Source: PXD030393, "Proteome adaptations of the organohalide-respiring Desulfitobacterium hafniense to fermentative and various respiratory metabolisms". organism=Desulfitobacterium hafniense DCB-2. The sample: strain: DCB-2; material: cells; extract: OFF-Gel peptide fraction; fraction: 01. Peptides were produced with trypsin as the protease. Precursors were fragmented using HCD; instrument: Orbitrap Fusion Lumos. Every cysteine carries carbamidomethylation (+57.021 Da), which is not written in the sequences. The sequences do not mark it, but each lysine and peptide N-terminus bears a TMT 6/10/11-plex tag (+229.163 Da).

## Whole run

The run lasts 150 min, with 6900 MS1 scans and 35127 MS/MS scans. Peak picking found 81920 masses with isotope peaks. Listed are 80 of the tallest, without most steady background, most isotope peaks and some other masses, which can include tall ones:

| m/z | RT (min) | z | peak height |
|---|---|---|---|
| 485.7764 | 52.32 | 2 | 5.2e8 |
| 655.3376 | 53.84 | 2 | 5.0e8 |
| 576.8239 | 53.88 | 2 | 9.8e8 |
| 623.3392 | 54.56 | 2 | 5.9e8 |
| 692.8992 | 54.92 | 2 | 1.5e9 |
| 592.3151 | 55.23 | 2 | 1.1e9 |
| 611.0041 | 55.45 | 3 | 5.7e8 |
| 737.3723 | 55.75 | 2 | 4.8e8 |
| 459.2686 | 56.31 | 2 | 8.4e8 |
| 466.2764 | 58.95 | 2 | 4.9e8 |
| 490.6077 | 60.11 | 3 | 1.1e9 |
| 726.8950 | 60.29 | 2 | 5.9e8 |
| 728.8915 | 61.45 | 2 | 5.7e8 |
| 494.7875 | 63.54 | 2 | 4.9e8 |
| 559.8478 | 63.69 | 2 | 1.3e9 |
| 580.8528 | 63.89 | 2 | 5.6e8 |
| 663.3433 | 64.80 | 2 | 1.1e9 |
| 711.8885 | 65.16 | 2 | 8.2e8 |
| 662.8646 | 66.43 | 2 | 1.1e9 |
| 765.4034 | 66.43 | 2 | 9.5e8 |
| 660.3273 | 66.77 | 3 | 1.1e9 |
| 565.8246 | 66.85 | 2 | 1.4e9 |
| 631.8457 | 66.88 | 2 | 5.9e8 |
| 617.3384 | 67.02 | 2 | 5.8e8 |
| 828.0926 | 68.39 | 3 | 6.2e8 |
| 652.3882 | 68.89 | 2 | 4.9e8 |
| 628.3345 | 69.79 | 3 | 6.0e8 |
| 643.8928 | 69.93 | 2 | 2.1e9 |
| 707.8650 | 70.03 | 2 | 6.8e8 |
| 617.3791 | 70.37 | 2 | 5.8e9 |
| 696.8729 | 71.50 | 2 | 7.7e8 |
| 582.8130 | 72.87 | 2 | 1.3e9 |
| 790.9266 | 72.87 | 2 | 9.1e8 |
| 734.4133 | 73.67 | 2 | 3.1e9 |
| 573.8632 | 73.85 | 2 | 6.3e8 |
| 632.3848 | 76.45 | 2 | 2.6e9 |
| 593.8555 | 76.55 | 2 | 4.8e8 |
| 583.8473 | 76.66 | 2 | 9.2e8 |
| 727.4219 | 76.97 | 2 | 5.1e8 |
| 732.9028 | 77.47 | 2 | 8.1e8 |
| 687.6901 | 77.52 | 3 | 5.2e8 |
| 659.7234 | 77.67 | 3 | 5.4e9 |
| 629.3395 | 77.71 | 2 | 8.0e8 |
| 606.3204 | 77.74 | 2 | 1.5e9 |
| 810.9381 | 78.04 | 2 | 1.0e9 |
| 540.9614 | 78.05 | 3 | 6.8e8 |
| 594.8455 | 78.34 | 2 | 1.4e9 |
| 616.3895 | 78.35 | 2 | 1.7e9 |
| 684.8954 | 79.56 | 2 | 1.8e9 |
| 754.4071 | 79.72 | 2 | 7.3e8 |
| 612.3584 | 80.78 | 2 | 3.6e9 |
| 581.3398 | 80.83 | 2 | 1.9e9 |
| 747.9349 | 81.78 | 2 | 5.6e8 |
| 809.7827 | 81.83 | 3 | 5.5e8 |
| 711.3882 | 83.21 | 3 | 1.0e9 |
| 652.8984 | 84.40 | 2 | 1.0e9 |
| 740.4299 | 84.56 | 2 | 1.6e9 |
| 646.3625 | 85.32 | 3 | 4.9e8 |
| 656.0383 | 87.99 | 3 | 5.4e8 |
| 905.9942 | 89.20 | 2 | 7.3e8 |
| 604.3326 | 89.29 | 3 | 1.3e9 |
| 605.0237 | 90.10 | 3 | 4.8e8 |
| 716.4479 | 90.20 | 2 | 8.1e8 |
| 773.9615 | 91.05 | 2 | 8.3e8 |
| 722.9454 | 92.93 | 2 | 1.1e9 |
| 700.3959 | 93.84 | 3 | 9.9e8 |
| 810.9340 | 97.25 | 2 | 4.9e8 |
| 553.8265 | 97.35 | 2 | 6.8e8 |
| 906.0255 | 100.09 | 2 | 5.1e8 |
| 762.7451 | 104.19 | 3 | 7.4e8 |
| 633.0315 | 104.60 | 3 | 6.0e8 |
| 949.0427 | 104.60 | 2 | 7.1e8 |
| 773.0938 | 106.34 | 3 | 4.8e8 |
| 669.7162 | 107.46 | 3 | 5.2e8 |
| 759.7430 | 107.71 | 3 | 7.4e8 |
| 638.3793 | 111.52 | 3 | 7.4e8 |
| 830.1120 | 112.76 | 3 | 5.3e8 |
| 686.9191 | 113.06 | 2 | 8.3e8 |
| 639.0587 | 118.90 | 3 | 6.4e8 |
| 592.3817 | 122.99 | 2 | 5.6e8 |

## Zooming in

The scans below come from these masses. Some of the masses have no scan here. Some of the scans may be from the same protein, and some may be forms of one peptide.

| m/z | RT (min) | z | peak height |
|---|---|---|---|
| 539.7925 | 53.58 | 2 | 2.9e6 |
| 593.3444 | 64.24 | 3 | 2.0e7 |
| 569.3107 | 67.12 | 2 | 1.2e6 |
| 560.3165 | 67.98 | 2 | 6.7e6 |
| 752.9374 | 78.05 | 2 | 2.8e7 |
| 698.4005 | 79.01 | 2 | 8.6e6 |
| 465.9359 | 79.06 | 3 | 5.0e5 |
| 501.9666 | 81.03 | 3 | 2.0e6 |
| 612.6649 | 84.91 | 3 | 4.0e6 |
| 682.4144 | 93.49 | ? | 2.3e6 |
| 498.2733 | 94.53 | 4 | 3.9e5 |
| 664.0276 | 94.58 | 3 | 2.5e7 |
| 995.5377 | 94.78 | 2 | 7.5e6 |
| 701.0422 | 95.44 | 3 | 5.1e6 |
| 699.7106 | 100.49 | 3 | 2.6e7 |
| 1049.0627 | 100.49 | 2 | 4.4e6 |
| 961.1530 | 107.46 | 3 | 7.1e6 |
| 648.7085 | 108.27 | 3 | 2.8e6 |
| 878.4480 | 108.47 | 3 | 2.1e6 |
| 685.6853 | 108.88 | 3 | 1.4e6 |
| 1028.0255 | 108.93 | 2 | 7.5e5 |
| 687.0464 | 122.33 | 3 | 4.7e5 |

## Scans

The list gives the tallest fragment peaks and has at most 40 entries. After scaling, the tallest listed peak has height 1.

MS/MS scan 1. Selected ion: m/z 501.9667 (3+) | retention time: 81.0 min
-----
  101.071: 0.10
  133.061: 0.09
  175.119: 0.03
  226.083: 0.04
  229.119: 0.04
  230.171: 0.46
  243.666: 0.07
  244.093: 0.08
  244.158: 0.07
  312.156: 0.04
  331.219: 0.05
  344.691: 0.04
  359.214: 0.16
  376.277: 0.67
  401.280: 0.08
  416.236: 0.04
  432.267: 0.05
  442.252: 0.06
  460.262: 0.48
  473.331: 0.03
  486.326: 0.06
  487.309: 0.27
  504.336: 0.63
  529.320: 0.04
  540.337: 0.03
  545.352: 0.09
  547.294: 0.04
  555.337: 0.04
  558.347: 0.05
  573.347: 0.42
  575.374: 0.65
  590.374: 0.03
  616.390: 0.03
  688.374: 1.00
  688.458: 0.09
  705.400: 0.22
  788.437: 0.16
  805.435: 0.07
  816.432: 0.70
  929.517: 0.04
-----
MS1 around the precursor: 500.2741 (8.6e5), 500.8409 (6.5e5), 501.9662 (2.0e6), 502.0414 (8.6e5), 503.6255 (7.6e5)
ID: ETLDQLAQK (near certain)
Ions assigned:
  101.07 imm(Q)
  229.12 int. LD
  230.17 intact tag
  244.09 int. DQ
  244.16 y2-NH3++
  331.22 a1
  359.21 b1
  376.28 y1
  432.27 a2
  442.25 b2-H2O
  460.26 b2
  486.33 y2-H2O
  487.31 y2-NH3
  504.34 y2
  545.35 a3
  555.34 b3-H2O
  558.35 y3-NH3
  573.35 b3
  575.37 y3
  688.37 b4
  688.46 y4
  788.44 a5
  816.43 b5
  929.52 b6

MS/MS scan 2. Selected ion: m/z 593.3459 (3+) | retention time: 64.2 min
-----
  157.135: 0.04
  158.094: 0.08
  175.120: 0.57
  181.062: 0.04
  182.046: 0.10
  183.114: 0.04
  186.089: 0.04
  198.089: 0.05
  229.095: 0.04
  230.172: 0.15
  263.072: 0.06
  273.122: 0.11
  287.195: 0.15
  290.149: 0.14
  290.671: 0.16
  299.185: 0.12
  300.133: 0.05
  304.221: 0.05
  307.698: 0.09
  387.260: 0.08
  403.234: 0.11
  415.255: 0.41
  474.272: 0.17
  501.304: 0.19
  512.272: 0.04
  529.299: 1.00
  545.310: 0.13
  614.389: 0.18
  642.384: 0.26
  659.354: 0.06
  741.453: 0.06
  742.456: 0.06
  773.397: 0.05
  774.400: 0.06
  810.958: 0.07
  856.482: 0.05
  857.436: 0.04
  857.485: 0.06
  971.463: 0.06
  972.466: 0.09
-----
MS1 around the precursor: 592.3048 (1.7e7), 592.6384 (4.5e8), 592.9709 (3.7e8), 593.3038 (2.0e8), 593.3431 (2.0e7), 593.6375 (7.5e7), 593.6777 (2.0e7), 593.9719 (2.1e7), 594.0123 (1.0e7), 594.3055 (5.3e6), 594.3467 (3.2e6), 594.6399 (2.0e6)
ID: DEKELEEAK (toss-up)
Ions assigned:
  230.17 intact tag
  474.27 y6++

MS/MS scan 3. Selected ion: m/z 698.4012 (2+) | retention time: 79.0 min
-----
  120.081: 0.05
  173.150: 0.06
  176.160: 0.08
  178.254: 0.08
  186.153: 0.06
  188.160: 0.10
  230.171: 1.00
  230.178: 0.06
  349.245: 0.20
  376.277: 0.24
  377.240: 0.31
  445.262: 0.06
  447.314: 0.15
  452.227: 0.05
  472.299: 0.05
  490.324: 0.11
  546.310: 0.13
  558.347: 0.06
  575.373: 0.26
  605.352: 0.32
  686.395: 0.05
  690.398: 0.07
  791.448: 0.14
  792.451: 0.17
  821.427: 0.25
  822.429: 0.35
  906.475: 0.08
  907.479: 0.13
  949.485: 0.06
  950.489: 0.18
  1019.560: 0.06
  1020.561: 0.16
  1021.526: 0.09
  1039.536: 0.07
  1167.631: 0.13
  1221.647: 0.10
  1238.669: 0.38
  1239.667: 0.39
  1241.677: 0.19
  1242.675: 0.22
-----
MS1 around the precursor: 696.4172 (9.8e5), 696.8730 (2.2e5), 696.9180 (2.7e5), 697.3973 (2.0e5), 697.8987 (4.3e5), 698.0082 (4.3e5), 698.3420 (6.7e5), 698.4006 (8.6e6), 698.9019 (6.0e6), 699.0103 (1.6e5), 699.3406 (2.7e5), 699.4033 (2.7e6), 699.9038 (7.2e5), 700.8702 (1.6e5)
ID: FLDTDQAK (near certain)
Ions assigned:
  120.08 imm(F)
  230.17 intact tag
  349.25 a1
  376.28 y1
  377.24 b1
  447.31 y2
  490.32 b2
  558.35 y3-NH3
  575.37 y3
  605.35 b3
  690.40 y4
  791.45 y5
  821.43 b5
  906.48 y6
  949.49 b6
  1019.56 y7

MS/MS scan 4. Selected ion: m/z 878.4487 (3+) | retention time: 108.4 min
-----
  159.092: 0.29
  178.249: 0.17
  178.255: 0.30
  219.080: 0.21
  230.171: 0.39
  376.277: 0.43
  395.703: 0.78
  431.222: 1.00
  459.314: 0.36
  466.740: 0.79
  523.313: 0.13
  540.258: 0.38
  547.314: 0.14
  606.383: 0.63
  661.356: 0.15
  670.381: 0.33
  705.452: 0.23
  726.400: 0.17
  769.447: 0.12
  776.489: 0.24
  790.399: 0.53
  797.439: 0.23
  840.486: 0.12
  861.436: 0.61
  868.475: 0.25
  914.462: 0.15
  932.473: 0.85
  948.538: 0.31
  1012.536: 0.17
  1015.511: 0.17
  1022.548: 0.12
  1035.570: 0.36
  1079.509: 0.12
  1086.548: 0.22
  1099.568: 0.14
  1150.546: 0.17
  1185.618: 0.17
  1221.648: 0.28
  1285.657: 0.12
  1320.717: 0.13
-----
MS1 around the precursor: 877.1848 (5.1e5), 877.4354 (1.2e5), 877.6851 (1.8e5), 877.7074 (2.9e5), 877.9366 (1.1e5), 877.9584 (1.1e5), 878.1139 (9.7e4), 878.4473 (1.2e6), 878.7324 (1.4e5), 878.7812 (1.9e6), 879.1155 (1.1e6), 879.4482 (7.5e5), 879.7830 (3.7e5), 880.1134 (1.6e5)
ID: MIGNEAAM(diox)AVVWSGDAVFM(ox)K (toss-up); M(diox)IGNEAAMAVVWSGDAVFM(ox)K (long shot)
Ions assigned (best match):
  159.09 imm(W)
  230.17 intact tag
  376.28 y1
  459.31 y2-CH4SO
  523.31 y2
  606.38 y3-CH4SO
  670.38 y3
  705.45 y4-CH4SO
  769.45 y4
  776.49 y5-CH4SO
  840.49 y5
  948.54 y7-CH4SO
  1012.54 y7
  1035.57 y8-CH4SO
  1079.51 b8
  1099.57 y8
  1150.55 b9
  1221.65 y9-CH4SO
  1285.66 y9
  1320.72 y10-CH4SO

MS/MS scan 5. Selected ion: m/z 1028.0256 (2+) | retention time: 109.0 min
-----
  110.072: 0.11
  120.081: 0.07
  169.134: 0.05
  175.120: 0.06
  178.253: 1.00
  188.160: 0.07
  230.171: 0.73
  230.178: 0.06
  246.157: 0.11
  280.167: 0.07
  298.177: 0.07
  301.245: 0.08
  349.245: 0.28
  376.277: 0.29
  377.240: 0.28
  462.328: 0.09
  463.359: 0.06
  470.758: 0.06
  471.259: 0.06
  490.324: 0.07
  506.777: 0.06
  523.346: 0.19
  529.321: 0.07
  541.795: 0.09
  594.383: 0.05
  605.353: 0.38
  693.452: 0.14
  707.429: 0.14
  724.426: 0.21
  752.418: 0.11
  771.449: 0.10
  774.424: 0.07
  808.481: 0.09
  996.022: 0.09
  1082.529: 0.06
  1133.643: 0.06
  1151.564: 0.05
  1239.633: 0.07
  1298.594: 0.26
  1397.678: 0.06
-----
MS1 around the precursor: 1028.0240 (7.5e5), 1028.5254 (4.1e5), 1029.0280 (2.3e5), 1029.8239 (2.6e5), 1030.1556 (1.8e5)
ID: FIDFM(ox)CSTDVAFK (near certain)
Ions assigned:
  120.08 imm(F)
  230.17 intact tag
  349.25 a1
  376.28 y1
  377.24 b1
  462.33 a2
  490.32 b2
  523.35 y2
  594.38 y3
  605.35 b3
  693.45 y4
  724.43 a4
  752.42 b4
  808.48 y5
  996.02 precursor-CH4SO++
  1082.53 b7-CH4SO
  1239.63 y9-CH4SO
  1298.59 b9-CH4SO

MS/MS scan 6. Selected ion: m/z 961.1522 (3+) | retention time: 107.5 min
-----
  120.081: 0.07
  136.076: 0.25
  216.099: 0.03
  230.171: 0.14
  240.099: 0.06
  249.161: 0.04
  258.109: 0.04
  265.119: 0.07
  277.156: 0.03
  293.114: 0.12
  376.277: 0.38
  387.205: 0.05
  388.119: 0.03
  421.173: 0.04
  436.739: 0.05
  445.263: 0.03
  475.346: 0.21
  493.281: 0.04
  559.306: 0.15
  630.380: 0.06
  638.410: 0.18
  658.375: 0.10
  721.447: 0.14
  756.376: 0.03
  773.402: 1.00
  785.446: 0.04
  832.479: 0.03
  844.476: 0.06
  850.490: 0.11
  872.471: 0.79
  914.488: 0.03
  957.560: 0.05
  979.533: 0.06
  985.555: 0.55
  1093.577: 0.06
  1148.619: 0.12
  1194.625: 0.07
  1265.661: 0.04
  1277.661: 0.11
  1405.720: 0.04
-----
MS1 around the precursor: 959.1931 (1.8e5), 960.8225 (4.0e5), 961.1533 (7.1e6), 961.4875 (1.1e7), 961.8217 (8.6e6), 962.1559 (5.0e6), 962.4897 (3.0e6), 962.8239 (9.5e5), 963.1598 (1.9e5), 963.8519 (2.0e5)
ID: TNNVDVIYEQFATNEEM(ox)YVK (near certain)
Ions assigned:
  120.08 imm(F)
  136.08 imm(Y)
  216.10 int. TN
  230.17 intact tag
  240.10 int. EQ-H2O
  249.16 int. IY-CO
  258.11 int. EQ
  265.12 int. YE-CO
  277.16 int. IY
  293.11 int. YE
  376.28 y1
  421.17 int. YEQ
  445.26 b2
  475.35 y2
  559.31 b3
  630.38 a4
  638.41 y3
  658.38 b4
  721.45 y4-CH4SO
  756.38 b5-NH3
  773.40 b5
  785.45 y4
  844.48 a6
  850.49 y5-CH4SO
  872.47 b6
  914.49 y5
  957.56 a7
  979.53 y6-CH4SO
  985.56 b7
  1093.58 y7-CH4SO
  1148.62 b8
  1194.63 y8-CH4SO
  1265.66 y9-CH4SO
  1277.66 b9
  1405.72 b10

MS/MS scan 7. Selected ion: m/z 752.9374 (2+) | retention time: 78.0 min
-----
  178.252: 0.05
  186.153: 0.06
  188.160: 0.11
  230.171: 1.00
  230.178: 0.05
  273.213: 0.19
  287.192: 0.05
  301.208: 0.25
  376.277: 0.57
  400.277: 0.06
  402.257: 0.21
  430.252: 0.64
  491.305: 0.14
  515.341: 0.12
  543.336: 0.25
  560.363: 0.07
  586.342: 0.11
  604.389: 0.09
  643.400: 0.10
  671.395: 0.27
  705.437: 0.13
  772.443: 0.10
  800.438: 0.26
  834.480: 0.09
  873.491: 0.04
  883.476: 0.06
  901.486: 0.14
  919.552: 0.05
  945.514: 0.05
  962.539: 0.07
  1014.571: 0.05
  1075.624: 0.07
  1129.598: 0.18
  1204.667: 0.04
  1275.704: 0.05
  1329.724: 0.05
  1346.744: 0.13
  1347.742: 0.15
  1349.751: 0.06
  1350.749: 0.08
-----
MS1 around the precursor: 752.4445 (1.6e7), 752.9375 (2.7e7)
ID: AELQETLDK (near certain)
Ions assigned:
  230.17 intact tag
  273.21 a1
  301.21 b1
  376.28 y1
  402.26 a2
  430.25 b2
  491.31 y2
  515.34 a3
  543.34 b3
  604.39 y3
  643.40 a4
  671.40 b4
  705.44 y4
  772.44 a5
  800.44 b5
  834.48 y5
  873.49 a6
  883.48 b6-H2O
  901.49 b6
  945.51 y6-NH3
  962.54 y6
  1014.57 b7
  1075.62 y7
  1129.60 b8
  1204.67 y8

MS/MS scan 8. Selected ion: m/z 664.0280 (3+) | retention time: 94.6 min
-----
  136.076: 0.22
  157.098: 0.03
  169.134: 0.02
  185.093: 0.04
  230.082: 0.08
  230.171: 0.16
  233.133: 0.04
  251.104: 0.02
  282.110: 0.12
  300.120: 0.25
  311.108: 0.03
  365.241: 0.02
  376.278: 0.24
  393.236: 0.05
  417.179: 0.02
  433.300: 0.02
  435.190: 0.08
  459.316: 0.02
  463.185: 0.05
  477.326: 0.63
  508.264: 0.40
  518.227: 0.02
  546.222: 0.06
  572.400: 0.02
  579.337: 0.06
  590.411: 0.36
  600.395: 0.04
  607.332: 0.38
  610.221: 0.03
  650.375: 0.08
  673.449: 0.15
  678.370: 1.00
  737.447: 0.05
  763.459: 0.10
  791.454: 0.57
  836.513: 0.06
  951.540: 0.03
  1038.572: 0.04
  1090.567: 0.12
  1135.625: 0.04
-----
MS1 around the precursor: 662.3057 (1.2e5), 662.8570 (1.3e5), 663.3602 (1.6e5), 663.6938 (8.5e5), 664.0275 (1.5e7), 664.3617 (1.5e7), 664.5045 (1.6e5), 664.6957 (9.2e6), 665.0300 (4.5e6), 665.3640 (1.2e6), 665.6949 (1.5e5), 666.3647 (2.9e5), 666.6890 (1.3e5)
ID: YDVAIPSDYM(ox)ITK (near certain)
Ions assigned:
  136.08 imm(Y)
  157.10 int. PS-CO
  185.09 int. PS
  230.17 intact tag
  282.11 int. PSD-H2O
  300.12 int. PSD
  311.11 int. YM(ox)
  365.24 a1
  376.28 y1
  393.24 b1
  459.32 y2-H2O
  463.19 int. PSDY
  477.33 y2
  508.26 b2
  572.40 y3-H2O
  579.34 a3
  590.41 y3
  607.33 b3
  610.22 int. PSDYM(ox)
  650.38 a4
  673.45 y4-CH4SO
  678.37 b4
  737.45 y4
  763.46 a5
  791.45 b5
  836.51 y5-CH4SO
  951.54 y6-CH4SO
  1038.57 y7-CH4SO
  1090.57 b8
  1135.63 y8-CH4SO

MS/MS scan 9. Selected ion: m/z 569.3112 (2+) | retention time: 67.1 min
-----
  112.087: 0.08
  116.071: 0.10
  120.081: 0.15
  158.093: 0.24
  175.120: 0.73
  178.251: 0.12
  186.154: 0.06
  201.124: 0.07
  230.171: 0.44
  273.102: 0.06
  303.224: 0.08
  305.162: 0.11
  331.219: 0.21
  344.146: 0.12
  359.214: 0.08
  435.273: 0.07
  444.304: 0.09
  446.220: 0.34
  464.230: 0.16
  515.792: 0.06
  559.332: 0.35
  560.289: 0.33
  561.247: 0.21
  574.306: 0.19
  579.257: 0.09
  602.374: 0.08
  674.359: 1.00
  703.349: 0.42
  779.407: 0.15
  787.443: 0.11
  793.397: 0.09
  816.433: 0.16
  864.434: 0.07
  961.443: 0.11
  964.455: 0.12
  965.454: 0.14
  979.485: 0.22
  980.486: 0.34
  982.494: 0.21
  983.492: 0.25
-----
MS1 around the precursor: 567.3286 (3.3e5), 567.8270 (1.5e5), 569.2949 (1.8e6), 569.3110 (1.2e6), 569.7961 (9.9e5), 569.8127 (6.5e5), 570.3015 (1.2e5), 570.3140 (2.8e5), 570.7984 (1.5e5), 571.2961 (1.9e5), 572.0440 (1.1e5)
ID: ESQELFR (toss-up)
Ions assigned:
  112.09 imm(R-NH3)
  120.08 imm(F)
  158.09 y1-NH3
  175.12 y1
  230.17 intact tag
  305.16 y2-NH3
  331.22 a1
  359.21 b1
  435.27 y3
  574.31 b3
  674.36 y5-H2O
  703.35 b4
  779.41 y6
  816.43 b5

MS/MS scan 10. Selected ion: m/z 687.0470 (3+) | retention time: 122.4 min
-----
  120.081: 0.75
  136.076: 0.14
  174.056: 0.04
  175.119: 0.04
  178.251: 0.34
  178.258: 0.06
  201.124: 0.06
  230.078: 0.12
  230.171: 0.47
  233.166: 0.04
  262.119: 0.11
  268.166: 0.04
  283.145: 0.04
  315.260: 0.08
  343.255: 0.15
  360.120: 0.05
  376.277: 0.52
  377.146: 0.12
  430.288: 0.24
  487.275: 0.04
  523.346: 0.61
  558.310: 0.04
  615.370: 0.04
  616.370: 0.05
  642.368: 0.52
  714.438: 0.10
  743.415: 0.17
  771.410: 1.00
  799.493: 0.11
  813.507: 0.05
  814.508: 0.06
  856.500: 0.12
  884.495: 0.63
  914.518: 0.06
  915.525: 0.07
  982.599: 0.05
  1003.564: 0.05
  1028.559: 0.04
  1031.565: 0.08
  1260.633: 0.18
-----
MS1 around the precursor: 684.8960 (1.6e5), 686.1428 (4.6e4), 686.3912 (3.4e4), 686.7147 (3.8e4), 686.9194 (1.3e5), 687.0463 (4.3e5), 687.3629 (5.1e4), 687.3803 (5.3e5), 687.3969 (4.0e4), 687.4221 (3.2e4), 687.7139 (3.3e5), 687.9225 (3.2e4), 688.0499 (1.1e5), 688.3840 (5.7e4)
ID: ISPDELFNDIYFK (near certain)
Ions assigned:
  120.08 imm(F)
  136.08 imm(Y)
  230.08 int. ND
  230.17 intact tag
  262.12 int. FN
  315.26 a1
  343.26 b1
  376.28 y1
  377.15 int. FND
  430.29 b2
  523.35 y2
  642.37 b4
  743.42 a5
  771.41 b5
  799.49 y4
  856.50 a6
  884.50 b6
  914.52 y5
  915.53 y5 isotope
  1003.56 a7
  1028.56 y6
  1031.57 b7
  1260.63 b9

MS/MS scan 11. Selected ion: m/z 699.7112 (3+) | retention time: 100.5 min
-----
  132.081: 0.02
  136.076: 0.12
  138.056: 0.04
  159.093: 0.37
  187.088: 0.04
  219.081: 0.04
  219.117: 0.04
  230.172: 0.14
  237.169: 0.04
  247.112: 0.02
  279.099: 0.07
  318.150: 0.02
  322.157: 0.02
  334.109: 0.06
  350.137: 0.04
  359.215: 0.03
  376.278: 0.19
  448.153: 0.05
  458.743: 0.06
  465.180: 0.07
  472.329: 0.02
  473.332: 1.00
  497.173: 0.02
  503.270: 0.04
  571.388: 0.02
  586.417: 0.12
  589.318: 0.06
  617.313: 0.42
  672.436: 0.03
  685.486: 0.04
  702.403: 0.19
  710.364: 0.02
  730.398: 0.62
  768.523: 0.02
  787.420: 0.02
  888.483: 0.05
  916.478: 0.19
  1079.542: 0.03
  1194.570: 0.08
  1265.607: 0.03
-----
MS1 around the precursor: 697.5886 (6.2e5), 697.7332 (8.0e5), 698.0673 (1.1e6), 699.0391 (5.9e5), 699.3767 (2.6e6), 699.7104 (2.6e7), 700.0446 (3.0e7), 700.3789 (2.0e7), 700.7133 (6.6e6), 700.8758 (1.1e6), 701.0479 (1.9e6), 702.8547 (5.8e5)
ID: EGSNIWYDAM(ox)VIPK (near certain)
Ions assigned:
  136.08 imm(Y)
  159.09 imm(W)
  219.08 int. AM(ox)
  219.12 int. M(ox)V-CO
  230.17 intact tag
  237.17 y2++
  247.11 int. M(ox)V
  279.10 int. YD
  318.15 int. AM(ox)V
  334.11 int. DAM(ox)
  350.14 int. YDA
  359.22 b1
  376.28 y1
  465.18 int. WYD
  473.33 y2
  497.17 int. YDAM(ox)
  503.27 b3
  586.42 y3
  589.32 a4
  617.31 b4
  685.49 y4
  702.40 a5
  730.40 b5
  768.52 y5-CH4SO
  888.48 a6
  916.48 b6
  1079.54 b7
  1194.57 b8
  1265.61 b9

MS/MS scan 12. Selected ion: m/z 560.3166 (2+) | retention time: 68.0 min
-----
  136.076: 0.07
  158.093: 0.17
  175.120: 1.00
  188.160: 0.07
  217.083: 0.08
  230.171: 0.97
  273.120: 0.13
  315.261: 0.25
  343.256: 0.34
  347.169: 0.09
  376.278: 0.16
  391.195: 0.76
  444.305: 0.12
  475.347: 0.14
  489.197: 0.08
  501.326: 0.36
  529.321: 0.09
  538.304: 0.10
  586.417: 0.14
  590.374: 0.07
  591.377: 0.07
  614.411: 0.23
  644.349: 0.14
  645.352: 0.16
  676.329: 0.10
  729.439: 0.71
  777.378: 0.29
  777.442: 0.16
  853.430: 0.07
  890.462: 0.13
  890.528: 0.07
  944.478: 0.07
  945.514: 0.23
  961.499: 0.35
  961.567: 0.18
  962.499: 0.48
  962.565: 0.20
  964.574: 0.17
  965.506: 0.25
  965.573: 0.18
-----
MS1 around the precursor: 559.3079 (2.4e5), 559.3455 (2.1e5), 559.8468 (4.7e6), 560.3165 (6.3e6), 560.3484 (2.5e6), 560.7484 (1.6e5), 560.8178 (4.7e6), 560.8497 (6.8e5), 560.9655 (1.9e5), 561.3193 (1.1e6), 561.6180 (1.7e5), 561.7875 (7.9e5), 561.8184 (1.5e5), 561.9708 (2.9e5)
ID: LTGIDTDR (near certain)
Ions assigned:
  158.09 y1-NH3
  175.12 y1
  217.08 int. DT
  230.17 intact tag
  273.12 y2-NH3
  315.26 a1
  343.26 b1
  391.20 y3
  444.31 b2
  489.20 y4-NH3
  501.33 b3
  586.42 a4
  614.41 b4
  676.33 y6
  729.44 b5
  777.38 y7
  945.51 b7

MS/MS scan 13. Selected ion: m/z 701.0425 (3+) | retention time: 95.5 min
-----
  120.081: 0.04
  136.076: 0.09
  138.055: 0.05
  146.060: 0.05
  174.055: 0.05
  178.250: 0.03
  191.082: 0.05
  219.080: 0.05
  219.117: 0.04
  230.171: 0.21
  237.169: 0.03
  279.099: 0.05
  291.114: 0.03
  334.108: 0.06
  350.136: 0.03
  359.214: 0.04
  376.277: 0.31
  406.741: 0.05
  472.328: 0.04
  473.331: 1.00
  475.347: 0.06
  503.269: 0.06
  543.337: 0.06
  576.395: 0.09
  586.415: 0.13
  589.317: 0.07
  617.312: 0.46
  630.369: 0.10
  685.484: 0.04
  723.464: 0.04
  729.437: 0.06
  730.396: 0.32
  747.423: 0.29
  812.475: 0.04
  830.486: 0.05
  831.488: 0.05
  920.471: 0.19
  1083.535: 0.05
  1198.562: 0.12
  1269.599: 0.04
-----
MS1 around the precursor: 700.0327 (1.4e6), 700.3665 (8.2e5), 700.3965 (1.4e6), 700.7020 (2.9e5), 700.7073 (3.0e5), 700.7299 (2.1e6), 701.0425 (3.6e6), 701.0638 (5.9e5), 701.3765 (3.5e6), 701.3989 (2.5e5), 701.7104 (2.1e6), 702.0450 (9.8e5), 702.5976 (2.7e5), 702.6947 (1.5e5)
Compared with scan 11, the neutral mass is about 3.99 Da heavier. Recurring here: scan 11's b3, b4, b5, y1, y2, y2++, y3 and y4. Moved by the same mass: scan 11's b6 to 920.47, b7 to 1083.54, b8 to 1198.56, b9 to 1269.60.
ID: EGSNIW(kyn)YDAM(ox)VIPK (very likely)
Ions assigned:
  136.08 imm(Y)
  219.08 int. AM(ox)
  230.17 intact tag
  237.17 y2++
  279.10 int. YD
  334.11 int. DAM(ox)
  350.14 int. YDA
  359.21 b1
  376.28 y1
  473.33 y2
  503.27 b3
  586.42 y3
  589.32 a4
  617.31 b4
  685.48 y4
  730.40 b5
  920.47 b6
  1083.54 b7
  1198.56 b8
  1269.60 b9

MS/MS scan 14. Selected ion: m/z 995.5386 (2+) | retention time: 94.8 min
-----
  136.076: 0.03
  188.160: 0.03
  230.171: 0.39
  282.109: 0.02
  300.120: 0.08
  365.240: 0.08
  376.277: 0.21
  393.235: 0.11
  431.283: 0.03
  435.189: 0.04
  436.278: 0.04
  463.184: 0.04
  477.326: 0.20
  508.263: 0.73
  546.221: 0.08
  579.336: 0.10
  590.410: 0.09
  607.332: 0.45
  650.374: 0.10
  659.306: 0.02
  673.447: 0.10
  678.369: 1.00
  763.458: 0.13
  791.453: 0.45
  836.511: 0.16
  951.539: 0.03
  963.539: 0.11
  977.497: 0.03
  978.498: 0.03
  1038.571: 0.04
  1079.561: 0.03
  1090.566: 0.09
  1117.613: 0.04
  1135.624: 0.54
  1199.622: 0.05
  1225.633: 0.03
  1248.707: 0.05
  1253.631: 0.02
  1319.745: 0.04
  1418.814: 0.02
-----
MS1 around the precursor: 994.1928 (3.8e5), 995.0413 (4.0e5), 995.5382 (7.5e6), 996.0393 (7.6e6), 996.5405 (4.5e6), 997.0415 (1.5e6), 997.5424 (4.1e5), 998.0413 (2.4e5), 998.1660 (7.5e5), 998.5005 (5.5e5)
Same neutral mass as scan 8, in a different charge state and at about the same time. Shared peaks include scan 8's b2, b3, b4, b5, b8, y1, y2 and y3.
ID: YDVAIPSDYM(ox)ITK (near certain)
Ions assigned:
  136.08 imm(Y)
  230.17 intact tag
  282.11 int. PSD-H2O
  300.12 int. PSD
  365.24 a1
  376.28 y1
  393.24 b1
  463.18 int. PSDY
  477.33 y2
  508.26 b2
  579.34 a3
  590.41 y3
  607.33 b3
  650.37 a4
  673.45 y4-CH4SO
  678.37 b4
  763.46 a5
  791.45 b5
  836.51 y5-CH4SO
  951.54 y6-CH4SO
  963.54 precursor-CH4SO++
  1038.57 y7-CH4SO
  1090.57 b8
  1135.62 y8-CH4SO
  1199.62 y8
  1225.63 a9
  1248.71 y9-CH4SO
  1253.63 b9
  1319.75 y10-CH4SO
  1418.81 y11-CH4SO

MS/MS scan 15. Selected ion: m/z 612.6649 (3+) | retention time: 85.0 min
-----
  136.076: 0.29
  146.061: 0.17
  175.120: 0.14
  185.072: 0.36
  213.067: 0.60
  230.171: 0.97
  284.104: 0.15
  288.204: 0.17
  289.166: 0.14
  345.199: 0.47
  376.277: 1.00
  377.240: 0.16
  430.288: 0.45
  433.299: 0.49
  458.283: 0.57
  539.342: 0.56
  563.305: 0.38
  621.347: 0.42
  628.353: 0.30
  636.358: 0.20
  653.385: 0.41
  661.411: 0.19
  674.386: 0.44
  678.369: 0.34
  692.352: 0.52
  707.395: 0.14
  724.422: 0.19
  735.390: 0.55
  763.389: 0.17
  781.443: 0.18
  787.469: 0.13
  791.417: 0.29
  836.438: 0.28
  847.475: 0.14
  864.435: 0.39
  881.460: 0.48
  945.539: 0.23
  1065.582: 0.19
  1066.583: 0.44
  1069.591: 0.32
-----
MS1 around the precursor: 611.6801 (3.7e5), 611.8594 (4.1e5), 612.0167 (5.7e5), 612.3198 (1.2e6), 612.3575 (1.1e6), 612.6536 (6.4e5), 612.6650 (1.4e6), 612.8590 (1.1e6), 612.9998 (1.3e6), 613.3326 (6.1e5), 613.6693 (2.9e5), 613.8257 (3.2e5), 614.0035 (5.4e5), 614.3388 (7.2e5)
ID: SLM(ox)DAQGTISVAEIR (near certain)
Ions assigned:
  175.12 y1
  230.17 intact tag
  288.20 y2
  430.29 b2
  628.35 b4-CH4SO
  674.39 y6
  692.35 b4
  735.39 a5
  763.39 b5
  787.47 y7
  945.54 y9

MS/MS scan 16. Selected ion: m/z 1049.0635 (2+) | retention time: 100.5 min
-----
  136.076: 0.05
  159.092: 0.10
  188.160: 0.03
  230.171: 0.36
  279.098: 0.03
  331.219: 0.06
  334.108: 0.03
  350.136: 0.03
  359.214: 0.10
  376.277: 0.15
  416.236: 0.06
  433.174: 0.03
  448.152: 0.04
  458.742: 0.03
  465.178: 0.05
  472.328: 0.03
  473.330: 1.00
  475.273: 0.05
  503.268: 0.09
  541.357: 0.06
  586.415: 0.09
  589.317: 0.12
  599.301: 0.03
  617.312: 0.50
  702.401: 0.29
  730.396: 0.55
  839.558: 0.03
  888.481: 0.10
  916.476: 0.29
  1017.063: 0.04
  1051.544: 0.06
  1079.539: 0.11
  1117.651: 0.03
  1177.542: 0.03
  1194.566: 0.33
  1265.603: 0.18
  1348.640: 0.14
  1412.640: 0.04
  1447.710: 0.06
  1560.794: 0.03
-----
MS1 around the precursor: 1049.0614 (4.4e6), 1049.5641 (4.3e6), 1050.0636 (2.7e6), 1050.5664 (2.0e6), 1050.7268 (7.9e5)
Same neutral mass as scan 11, at another charge and at about the same time. Shared peaks include that scan's b5, b6, b7, b8, b9, y1, y2 and y3.
ID: EGSNIWYDAM(ox)VIPK (near certain)
Ions assigned:
  136.08 imm(Y)
  159.09 imm(W)
  230.17 intact tag
  279.10 int. YD
  331.22 a1
  334.11 int. DAM(ox)
  350.14 int. YDA
  359.21 b1
  376.28 y1
  416.24 b2
  433.17 int. DAM(ox)V
  465.18 int. WYD
  473.33 y2
  475.27 a3
  503.27 b3
  586.42 y3
  589.32 a4
  599.30 b4-H2O
  617.31 b4
  702.40 a5
  730.40 b5
  839.56 y6-CH4SO
  888.48 a6
  916.48 b6
  1017.06 precursor-CH4SO++
  1051.54 a7
  1079.54 b7
  1117.65 y8-CH4SO
  1177.54 b8-NH3
  1194.57 b8
  1265.60 b9
  1348.64 b10-CH4SO
  1412.64 b10
  1447.71 b11-CH4SO
  1560.79 b12-CH4SO

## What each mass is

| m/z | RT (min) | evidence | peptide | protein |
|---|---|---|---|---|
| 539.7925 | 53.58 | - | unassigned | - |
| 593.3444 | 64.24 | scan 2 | DEKELEEAK (only a guess) | Extracellular solute-binding protein family 1 (B8FVA1), if the peptide is right |
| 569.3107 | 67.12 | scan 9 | ESQELFR (uncertain) | Selenocysteine-specific elongation factor (B8FUK1), if the peptide is right |
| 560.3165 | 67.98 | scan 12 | LTGIDTDR | Selenocysteine-specific elongation factor (B8FUK1) |
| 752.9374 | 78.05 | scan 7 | AELQETLDK | Selenocysteine-specific elongation factor (B8FUK1) |
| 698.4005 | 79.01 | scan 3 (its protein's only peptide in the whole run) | FLDTDQAK | Molybdenum ABC transporter, periplasmic molybdate-binding protein (B8FSP8) (rests on one peptide) |
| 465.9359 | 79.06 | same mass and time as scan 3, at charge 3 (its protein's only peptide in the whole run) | FLDTDQAK | Molybdenum ABC transporter, periplasmic molybdate-binding protein (B8FSP8) (rests on one peptide) |
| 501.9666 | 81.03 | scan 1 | ETLDQLAQK | Selenocysteine-specific elongation factor (B8FUK1) |
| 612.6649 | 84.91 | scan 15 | SLM(ox)DAQGTISVAEIR | Selenocysteine-specific elongation factor (B8FUK1) |
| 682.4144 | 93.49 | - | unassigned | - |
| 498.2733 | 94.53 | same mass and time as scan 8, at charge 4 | YDVAIPSDYM(ox)ITK | Extracellular solute-binding protein family 1 (B8FVA1) |
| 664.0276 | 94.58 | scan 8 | YDVAIPSDYM(ox)ITK | Extracellular solute-binding protein family 1 (B8FVA1) |
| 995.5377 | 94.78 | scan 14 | YDVAIPSDYM(ox)ITK | Extracellular solute-binding protein family 1 (B8FVA1) |
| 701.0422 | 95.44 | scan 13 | EGSNIW(kyn)YDAM(ox)VIPK | Extracellular solute-binding protein family 1 (B8FVA1) |
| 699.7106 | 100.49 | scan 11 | EGSNIWYDAM(ox)VIPK | Extracellular solute-binding protein family 1 (B8FVA1) |
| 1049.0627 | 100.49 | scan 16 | EGSNIWYDAM(ox)VIPK | Extracellular solute-binding protein family 1 (B8FVA1) |
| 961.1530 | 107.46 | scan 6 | TNNVDVIYEQFATNEEM(ox)YVK | Extracellular solute-binding protein family 1 (B8FVA1) |
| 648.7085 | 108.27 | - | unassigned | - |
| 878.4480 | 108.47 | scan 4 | MIGNEAAM(diox)AVVWSGDAVFM(ox)K (site uncertain) | Extracellular solute-binding protein family 1 (B8FVA1) |
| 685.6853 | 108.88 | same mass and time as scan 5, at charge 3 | FIDFM(ox)CSTDVAFK | Extracellular solute-binding protein family 1 (B8FVA1) |
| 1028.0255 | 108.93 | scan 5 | FIDFM(ox)CSTDVAFK | Extracellular solute-binding protein family 1 (B8FVA1) |
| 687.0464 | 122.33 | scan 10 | ISPDELFNDIYFK | ABC transporter permease (B8FU08) |

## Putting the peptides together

- Scans 1, 7, 12 and 15: 4 peptides of Selenocysteine-specific elongation factor (Dhaf_4266, B8FUK1). These scans cover residues 23-30, 162-170, 408-416 and 584-598 of its 634 residues. Scan 9 may belong here too.
- Scans 4, 5, 6, 8, 11, 13, 14 and 16: 5 peptides of Extracellular solute-binding protein family 1 (Dhaf_2583, B8FVA1). These scans cover residues 53-72, 80-92, 220-239, 252-265 and 276-288 of its 349 residues. Scan 2 may belong here too.